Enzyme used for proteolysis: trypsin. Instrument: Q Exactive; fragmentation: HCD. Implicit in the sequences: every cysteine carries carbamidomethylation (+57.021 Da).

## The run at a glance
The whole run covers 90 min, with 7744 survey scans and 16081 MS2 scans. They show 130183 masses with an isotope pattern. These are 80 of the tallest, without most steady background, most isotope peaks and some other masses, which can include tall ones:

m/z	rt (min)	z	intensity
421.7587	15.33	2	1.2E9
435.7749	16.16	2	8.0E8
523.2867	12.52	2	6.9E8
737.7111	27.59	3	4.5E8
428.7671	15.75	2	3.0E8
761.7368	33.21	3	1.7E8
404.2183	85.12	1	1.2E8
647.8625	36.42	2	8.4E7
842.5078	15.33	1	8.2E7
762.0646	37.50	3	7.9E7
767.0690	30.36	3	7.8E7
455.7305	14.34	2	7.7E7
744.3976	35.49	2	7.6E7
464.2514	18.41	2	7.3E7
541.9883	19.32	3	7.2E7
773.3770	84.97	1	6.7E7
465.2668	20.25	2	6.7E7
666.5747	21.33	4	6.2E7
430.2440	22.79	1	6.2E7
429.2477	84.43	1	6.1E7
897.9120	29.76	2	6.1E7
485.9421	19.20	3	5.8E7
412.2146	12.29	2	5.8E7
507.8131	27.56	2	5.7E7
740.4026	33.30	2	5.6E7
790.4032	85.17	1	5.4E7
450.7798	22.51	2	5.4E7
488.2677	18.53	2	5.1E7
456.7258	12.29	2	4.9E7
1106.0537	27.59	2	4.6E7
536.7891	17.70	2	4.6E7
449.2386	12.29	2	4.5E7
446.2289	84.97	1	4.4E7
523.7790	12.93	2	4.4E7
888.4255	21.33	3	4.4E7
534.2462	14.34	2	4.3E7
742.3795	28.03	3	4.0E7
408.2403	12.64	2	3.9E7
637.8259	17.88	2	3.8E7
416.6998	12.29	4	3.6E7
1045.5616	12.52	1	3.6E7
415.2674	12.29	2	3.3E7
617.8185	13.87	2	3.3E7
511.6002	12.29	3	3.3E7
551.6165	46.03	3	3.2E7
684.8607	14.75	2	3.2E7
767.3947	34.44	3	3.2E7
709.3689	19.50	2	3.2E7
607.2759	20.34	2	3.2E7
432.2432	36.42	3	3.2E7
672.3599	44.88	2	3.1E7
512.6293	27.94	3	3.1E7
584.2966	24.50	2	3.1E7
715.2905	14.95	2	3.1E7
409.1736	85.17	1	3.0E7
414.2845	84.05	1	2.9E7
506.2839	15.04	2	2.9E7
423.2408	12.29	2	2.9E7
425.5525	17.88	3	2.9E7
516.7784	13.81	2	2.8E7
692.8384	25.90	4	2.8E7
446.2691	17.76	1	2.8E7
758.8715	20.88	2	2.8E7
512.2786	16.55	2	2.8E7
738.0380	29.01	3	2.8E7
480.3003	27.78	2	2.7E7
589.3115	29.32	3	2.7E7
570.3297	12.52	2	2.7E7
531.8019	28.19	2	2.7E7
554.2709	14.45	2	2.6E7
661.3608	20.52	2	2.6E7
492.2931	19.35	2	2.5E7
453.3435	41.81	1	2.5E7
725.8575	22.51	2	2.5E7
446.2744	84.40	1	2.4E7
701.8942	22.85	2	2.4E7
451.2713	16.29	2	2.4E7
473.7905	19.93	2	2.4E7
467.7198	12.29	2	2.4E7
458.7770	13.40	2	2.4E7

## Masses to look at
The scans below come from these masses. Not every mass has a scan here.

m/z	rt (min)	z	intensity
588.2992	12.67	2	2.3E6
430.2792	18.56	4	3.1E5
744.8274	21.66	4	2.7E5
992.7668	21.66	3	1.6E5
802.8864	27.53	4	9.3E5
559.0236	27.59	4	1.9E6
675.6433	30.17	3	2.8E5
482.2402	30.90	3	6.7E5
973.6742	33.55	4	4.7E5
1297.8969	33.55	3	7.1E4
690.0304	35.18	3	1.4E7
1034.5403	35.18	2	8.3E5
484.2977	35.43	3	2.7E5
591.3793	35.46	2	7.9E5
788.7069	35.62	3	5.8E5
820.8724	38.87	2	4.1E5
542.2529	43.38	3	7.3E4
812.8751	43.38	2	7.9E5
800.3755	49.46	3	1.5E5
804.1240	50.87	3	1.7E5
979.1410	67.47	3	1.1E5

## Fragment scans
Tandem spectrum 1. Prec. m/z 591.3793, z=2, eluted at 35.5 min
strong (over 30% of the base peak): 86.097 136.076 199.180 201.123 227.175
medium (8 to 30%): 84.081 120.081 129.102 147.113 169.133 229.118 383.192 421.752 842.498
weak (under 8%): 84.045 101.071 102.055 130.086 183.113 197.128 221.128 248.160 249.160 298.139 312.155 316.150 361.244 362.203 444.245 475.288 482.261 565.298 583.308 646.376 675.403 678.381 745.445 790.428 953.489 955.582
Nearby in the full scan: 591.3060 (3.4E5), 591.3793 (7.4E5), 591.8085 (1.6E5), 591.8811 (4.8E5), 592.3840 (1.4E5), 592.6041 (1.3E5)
Peak assignments: 84.081: imm. K-17, 86.097: imm. L/I, 129.102: y1-18, 130.086: y1-17, 147.113: y1, 169.133: int. PV-28, 183.113: int. VT-18, 197.128: int. PV, 199.180: a2, 201.123: int. VT, 227.175: b2, 312.155: int. PVD, 361.244: y3, 383.192: int. PVDA, 421.752: y8^2, 482.261: int. PVDAV, 583.308: int. PVDAVT, 646.376: y6, 745.445: y7, 842.498: y8, 955.582: y9
Sequence: LLLPVDAVTIK (confidence 99%)

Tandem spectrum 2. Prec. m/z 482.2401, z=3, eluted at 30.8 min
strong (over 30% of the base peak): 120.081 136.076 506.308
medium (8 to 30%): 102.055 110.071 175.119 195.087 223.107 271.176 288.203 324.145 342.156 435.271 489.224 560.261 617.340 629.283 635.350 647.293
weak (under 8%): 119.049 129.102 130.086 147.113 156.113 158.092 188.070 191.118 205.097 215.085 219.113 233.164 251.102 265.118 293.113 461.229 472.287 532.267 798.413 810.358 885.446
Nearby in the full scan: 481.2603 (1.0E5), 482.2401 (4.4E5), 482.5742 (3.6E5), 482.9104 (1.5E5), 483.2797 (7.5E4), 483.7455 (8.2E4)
Peak assignments: 102.055: imm. E, 110.071: imm. H, 120.081: imm. F, 136.076: imm. Y, 158.092: y1-17, 175.119: y1, 191.118: int. FA-28, 195.087: b2, 205.097: int. GF, 219.113: int. FA, 223.107: int. SY-28, 251.102: int. SY, 265.118: int. YE-28, 271.176: y2-17, 288.203: y2, 293.113: int. YE, 342.156: b3, 435.271: y3, 461.229: a4, 489.224: b4, 506.308: y4, 532.267: a5, 560.261: b5, 617.340: y5-18, 629.283: b6-18, 635.350: y5, 647.293: b6, 798.413: y6, 810.358: b7, 885.446: y7
Sequence: HGFFASYEAFIR (confidence 99%)

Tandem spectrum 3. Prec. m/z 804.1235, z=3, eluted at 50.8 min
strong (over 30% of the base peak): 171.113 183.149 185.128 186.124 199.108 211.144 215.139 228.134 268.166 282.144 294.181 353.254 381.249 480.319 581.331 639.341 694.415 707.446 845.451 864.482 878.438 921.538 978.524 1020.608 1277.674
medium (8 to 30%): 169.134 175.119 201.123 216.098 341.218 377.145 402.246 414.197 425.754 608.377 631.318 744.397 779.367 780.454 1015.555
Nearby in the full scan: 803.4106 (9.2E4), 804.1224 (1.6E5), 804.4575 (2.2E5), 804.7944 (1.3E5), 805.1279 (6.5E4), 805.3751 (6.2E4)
Peak assignments: 171.113: b2, 268.166: int. PIG, 282.144: b3-18, 294.181: y2, 341.218: int. GLVA, 381.249: int. PIGL, 414.197: int. PTTN, 480.319: int. PIGLV, 639.341: y12^2, 864.482: y8, 921.538: b10, 978.524: y9, 1020.608: b11, 1277.674: y12
Sequence: VAEPIGLVAAVIPTTNPTSTAIFK (confidence 90%)

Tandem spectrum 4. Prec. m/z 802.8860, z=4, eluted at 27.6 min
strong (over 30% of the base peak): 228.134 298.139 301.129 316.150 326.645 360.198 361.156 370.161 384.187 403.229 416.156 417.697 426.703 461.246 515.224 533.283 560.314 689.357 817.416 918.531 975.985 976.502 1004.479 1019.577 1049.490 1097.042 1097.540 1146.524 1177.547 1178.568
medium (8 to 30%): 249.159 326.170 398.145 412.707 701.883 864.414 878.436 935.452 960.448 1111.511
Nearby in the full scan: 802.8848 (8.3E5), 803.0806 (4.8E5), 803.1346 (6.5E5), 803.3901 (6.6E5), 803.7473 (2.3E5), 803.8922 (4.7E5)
Peak assignments: 228.134: int. VQ, 301.129: b2, 326.645: b5^2, 360.198: y3, 361.156: b6-18^2, 370.161: b6^2, 398.145: b3-18, 416.156: b3, 417.697: b7-18^2, 426.703: b7^2, 461.246: y4, 515.224: b4, 560.314: y5, 689.357: y6, 817.416: y7, 1097.042: y19^2, 1097.540: y19^2 M+1, 1146.524: b19^2, 1178.568: y20^2
Sequence: HYDVHSLYGWSQTRPTYEAVQEVTGQR with an M+1 precursor (confidence 90%)

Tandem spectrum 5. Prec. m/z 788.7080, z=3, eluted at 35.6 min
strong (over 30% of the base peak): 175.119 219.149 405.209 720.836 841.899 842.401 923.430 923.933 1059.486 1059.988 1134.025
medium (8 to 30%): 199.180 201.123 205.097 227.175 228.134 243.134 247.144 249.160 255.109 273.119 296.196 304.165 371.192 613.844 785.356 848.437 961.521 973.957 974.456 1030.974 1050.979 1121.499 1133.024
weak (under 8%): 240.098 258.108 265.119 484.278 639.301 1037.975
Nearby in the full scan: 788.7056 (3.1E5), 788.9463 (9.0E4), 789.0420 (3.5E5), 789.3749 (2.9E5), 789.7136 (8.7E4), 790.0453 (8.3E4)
Peak assignments: 175.119: y1, 205.097: int. FG, 219.149: a2, 243.134: int. LE, 247.144: b2, 255.109: int. GNT-18, 265.119: int. TY, 273.119: int. GNT, 304.165: b3, 405.209: y3, 639.301: y10^2, 720.836: y11^2, 785.356: y12^2, 841.899: y13^2, 842.401: y13^2 M+1, 923.430: y14^2, 923.933: y14^2 M+1, 973.957: y15^2, 974.456: y15^2 M+1, 1030.974: b17^2, 1050.979: y17-17^2, 1059.486: y17^2, 1059.988: y17^2 M+1, 1121.499: y9, 1133.024: y18^2
Sequence: VFGNTYLEYRPNFGWDTER (confidence 99%)

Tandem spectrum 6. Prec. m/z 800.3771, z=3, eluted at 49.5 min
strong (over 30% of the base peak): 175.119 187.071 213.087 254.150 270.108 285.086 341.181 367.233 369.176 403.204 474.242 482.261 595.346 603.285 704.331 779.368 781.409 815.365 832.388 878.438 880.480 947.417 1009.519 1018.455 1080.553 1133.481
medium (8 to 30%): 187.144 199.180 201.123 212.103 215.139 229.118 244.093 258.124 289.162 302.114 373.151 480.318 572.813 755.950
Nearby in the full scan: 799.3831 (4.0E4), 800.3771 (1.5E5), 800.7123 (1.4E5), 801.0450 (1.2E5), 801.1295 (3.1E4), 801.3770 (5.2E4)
Peak assignments: 175.119: y1, 187.071: int. GE, 201.123: int. EV-28, 213.087: b2, 229.118: int. EV, 244.093: int. DQ, 254.150: int. PGV, 258.124: int. AW, 270.108: b3, 289.162: y2, 302.114: int. WD, 341.181: a4, 367.233: int. PGVL, 369.176: b4, 373.151: int. AWD, 403.204: y3, 474.242: y4, 480.318: int. PGVLI, 482.261: b5, 595.346: b6, 603.285: y5, 704.331: y6, 781.409: b8, 815.365: y7-17, 832.388: y7, 880.480: b9, 947.417: y8, 1009.519: b10, 1018.455: y9, 1080.553: b11, 1133.481: y10
Sequence: DPGVLIGEVEAWDADQTEANNR (confidence 99%)

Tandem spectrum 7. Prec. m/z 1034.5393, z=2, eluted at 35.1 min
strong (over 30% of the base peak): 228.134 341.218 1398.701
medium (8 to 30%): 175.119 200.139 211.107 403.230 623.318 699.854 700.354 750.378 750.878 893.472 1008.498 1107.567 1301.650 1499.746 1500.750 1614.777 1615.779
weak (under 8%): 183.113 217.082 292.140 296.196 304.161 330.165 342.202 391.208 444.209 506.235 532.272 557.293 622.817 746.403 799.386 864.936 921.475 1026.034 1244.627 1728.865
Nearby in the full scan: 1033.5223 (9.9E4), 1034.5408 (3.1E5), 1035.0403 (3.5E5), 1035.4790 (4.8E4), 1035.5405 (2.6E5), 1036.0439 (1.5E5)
Peak assignments: 175.119: y1, 200.139: a2, 211.107: b2-17, 217.082: int. DT, 228.134: b2, 292.140: int. PGH, 304.161: y2, 330.165: int. IDT, 341.218: b3, 342.202: int. IID, 391.208: int. PGHV, 403.230: y3, 506.235: int. PGHVD, 532.272: y4, 622.817: y10^2, 623.318: y10^2 M+1, 699.854: y12^2, 700.354: y12^2 M+1, 746.403: y6, 750.378: y13^2, 750.878: y13^2 M+1, 893.472: y7, 1008.498: y8, 1026.034: precursor-17^2, 1107.567: y9, 1244.627: y10, 1301.650: y11, 1398.701: y12, 1499.746: y13, 1500.750: y13 M+1, 1614.777: y14, 1615.779: y14 M+1
Sequence: INIIDTPGHVDFTIEVER (confidence 95%)

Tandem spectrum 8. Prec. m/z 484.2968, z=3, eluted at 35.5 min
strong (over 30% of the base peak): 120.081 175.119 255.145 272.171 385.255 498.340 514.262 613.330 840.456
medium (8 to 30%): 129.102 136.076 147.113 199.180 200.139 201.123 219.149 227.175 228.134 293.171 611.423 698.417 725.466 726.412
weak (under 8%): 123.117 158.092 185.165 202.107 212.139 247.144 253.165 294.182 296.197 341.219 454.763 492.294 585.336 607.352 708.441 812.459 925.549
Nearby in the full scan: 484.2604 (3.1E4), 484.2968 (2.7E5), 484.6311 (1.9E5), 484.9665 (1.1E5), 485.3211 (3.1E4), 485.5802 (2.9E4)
Peak assignments: 158.092: y1-17, 175.119: y1, 199.180: int. IL-28, 200.139: int. IN-28, 227.175: int. IL, 228.134: int. IN, 253.165: b2-17, 255.145: y2-17, 272.171: y2, 341.219: int. INI, 385.255: y3, 498.340: y4, 514.262: b4, 585.336: a5, 611.423: y5, 613.330: b5, 698.417: a6, 708.441: y6-17, 725.466: y6, 726.412: b6, 812.459: a7, 840.456: b7
Sequence: IREDVINILIPR (confidence 50%); or IREDVLNILIPR (confidence 50%)

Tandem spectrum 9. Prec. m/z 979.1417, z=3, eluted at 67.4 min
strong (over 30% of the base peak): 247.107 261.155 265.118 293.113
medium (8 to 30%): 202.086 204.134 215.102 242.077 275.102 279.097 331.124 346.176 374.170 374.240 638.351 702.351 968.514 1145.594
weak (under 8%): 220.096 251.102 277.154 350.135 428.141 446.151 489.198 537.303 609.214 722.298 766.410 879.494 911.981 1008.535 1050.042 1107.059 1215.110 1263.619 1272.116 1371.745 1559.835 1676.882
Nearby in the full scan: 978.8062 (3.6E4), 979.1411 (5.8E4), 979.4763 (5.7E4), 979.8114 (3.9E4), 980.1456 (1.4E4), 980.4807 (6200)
Peak assignments: 204.134: y2, 215.102: int. VD, 251.102: int. DY-28, 261.155: y3, 265.118: a2, 275.102: b2-18, 277.154: int. YL, 279.097: int. DY, 293.113: b2, 331.124: int. DSGA, 350.135: int. ADY, 374.170: b3-18, 374.240: y4, 489.198: b4-18, 537.303: y5, 638.351: y6, 722.298: b7, 766.410: y7, 879.494: y8, 1008.535: y9, 1107.059: y19^2, 1145.594: y10, 1272.116: y23^2, 1559.835: y14
Sequence: EYVDSGADYLFDSTLLHEIQTYLGGK with an M+1 precursor (confidence 99%)

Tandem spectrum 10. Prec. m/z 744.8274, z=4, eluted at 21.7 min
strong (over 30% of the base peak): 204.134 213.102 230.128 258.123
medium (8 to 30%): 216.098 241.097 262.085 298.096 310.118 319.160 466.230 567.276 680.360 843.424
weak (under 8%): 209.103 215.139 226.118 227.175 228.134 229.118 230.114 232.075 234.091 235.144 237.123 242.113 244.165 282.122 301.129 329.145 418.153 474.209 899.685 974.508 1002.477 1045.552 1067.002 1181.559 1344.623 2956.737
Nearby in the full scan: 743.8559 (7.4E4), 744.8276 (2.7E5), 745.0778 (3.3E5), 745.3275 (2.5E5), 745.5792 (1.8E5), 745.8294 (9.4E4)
Peak assignments: 204.134: y2, 215.139: int. IT, 216.098: int. QS, 230.114: int. TQ, 230.128: a2, 232.075: int. AC, 234.091: int. CT-28, 258.123: b2, 262.085: int. CT, 282.122: int. SGH, 298.096: int. CH, 301.129: int. HY, 319.160: y3, 418.153: b3, 466.230: y4, 567.276: y5, 680.360: y6, 843.424: y7, 1181.559: y11, 1344.623: y12
Sequence: WACTQSVCHGTCAIYGSGHYITFDGK (confidence 90%)

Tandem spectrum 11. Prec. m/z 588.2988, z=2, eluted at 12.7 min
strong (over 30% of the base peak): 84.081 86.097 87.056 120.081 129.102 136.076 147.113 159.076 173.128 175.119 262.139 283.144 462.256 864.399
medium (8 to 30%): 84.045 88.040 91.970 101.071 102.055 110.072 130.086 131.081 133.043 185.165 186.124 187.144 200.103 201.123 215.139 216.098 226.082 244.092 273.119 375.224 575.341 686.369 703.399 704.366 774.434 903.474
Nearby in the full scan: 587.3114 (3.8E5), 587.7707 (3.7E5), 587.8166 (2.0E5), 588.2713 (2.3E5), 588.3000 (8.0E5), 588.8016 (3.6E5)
Peak assignments: 84.045: imm. E-18, 84.081: imm. K-17, 86.097: imm. L/I, 87.056: imm. N, 88.040: imm. D, 101.071: imm. Q, 102.055: imm. E, 129.102: y1-18, 130.086: y1-17, 131.081: a2, 147.113: y1, 159.076: b2, 262.139: y2, 273.119: b3, 375.224: y3, 462.256: y4, 575.341: y5, 686.369: y6-17, 703.399: y6, 774.434: y7, 903.474: y8
Sequence: TGNEAQISIDK (confidence 99%)

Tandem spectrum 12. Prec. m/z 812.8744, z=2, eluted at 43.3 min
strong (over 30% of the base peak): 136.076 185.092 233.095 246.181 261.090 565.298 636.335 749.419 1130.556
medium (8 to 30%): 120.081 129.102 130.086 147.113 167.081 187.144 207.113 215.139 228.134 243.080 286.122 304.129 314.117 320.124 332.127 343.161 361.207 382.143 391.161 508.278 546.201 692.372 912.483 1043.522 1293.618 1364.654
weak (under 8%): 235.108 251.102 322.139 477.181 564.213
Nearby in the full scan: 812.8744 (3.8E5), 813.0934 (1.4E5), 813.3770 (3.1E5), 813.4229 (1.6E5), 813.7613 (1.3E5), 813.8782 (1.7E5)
Peak assignments: 120.081: imm. F, 129.102: y1-18, 130.086: y1-17, 136.076: imm. Y, 147.113: y1, 207.113: int. AY-28, 233.095: a2, 235.108: int. AY, 243.080: b2-18, 246.181: y2, 251.102: int. YS, 261.090: b2, 304.129: a3, 314.117: b3-18, 320.124: int. GFD, 322.139: int. AYS, 332.127: b3, 361.207: y3, 382.143: int. YSM, 391.161: int. AGFD, 477.181: b4-18, 508.278: y4, 564.213: b5-18, 565.298: y5, 636.335: y6, 749.419: y7, 912.483: y8, 1043.522: y9, 1130.556: y10, 1293.618: y11, 1364.654: y12
Sequence: EMAYSMYLAGFDVK (confidence 99%)

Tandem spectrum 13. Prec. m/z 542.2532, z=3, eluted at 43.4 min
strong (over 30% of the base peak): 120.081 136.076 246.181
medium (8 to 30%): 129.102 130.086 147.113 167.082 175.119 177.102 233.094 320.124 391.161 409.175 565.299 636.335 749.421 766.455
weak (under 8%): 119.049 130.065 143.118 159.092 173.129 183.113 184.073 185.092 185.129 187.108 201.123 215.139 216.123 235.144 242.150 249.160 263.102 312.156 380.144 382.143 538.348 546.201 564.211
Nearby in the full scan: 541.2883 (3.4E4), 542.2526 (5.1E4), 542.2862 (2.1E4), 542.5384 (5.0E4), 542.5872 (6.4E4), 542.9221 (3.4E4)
Same neutral mass as scan 12, at another charge and at about the same time. The peaks in common include that scan's y1, y2, y5, y6 and y7.
Peak assignments: 120.081: imm. F, 129.102: y1-18, 130.086: y1-17, 136.076: imm. Y, 147.113: y1, 185.129: int. LA, 233.094: a2, 242.150: int. LAG, 246.181: y2, 263.102: int. FD, 320.124: int. GFD, 382.143: int. YSM, 391.161: int. AGFD, 564.211: b5-18, 565.299: y5, 636.335: y6, 749.421: y7
Sequence: EMAYSMYLAGFDVK (confidence 90%)

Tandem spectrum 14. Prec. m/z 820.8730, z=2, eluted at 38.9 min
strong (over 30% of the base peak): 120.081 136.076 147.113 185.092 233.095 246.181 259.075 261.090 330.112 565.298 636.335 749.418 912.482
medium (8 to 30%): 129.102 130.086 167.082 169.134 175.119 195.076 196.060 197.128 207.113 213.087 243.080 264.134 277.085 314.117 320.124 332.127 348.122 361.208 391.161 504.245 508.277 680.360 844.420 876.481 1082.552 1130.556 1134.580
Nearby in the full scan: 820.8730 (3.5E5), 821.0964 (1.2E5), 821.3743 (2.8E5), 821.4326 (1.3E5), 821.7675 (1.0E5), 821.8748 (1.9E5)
Against scan 13, the neutral mass is about 15.99 Da heavier. Shared peaks include scan 13's y1, y2, y5, y6 and y7.
Peak assignments: 120.081: imm. F, 129.102: y1-18, 130.086: y1-17, 136.076: imm. Y, 147.113: y1, 213.087: b2-64, 246.181: y2, 259.075: b2-18, 277.085: b2, 320.124: a3, 330.112: b3-18, 348.122: b3, 361.208: y3, 391.161: int. AGFD, 508.277: y4, 565.298: y5, 636.335: y6, 749.418: y7, 912.482: y8, 1130.556: y10
Sequence: EM[+15.9949]AYSMYLAGFDVK (confidence 95%)

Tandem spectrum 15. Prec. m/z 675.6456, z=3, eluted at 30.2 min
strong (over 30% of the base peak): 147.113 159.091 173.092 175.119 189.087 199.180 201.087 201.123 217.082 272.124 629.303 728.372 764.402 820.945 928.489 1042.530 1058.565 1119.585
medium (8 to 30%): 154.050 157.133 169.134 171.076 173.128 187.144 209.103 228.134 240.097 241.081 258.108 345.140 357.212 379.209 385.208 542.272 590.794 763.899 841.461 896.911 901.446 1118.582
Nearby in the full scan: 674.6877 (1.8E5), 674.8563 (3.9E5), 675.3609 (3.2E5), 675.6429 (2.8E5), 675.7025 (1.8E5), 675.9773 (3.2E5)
Peak assignments: 159.091: imm. W, 175.119: y1, 189.087: a2, 217.082: b2, 345.140: b3, 379.209: y3, 542.272: y4, 629.303: y5, 728.372: y6, 841.461: y7, 928.489: y8, 1042.530: y9
Sequence: SEQEWANHNSLVSYFGR with an M+1 precursor (confidence 50%); or SEQEWAN[+0.9840]HNSLVSYFGR (confidence 25%); or SEQEWANHN[+0.9840]SLVSYFGR (confidence 5%); or something else (confidence 20%)

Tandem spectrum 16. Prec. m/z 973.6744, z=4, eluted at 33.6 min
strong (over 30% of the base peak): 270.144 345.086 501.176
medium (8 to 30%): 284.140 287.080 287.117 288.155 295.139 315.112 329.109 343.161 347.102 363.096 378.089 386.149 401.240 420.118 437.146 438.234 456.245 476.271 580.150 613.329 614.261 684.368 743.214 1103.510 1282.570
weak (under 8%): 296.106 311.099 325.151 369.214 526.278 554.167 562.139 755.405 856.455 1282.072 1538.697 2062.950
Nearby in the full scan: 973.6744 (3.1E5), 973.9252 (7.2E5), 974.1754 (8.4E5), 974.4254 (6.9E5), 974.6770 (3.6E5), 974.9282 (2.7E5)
Peak assignments: 270.144: int. SSI-18, 288.155: int. SSI, 315.112: int. PGC, 345.086: b3-18, 347.102: int. CAD, 363.096: b3, 378.089: int. CGC, 386.149: int. PGCA, 401.240: int. SSIL, 420.118: b4, 476.271: y4, 501.176: int. PGCAD, 526.278: int. PWNK, 562.139: b5-18, 580.150: b5, 613.329: y5, 684.368: y6, 743.214: b6, 755.405: y7, 856.455: y8, 1103.510: y10, 1282.072: y23^2, 1282.570: y23^2 M+1, 2062.950: y18
Sequence: DSCGCYSVSSILPGCADPWNKGETFSCTAAHSELK (confidence 90%)

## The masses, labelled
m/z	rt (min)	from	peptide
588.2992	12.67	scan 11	TGNEAQISIDK
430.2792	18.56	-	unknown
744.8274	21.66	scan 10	WACTQSVCHGTCAIYGSGHYITFDGK
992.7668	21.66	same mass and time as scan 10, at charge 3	WACTQSVCHGTCAIYGSGHYITFDGK
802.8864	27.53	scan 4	HYDVHSLYGWSQTRPTYEAVQEVTGQR with an M+1 precursor
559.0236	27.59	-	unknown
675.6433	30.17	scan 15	SEQEWANHNSLVSYFGR with an M+1 precursor (uncertain)
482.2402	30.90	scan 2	HGFFASYEAFIR
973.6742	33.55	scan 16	DSCGCYSVSSILPGCADPWNKGETFSCTAAHSELK
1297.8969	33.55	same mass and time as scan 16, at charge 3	DSCGCYSVSSILPGCADPWNKGETFSCTAAHSELK
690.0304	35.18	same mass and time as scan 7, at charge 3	INIIDTPGHVDFTIEVER
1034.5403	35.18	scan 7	INIIDTPGHVDFTIEVER
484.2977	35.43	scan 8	IREDVINILIPR (I or L uncertain)
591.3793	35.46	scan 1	LLLPVDAVTIK
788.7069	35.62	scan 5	VFGNTYLEYRPNFGWDTER
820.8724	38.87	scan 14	EM[+15.9949]AYSMYLAGFDVK
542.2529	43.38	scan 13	EMAYSMYLAGFDVK
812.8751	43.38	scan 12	EMAYSMYLAGFDVK
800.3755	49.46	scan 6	DPGVLIGEVEAWDADQTEANNR
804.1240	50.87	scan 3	VAEPIGLVAAVIPTTNPTSTAIFK
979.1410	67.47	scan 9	EYVDSGADYLFDSTLLHEIQTYLGGK with an M+1 precursor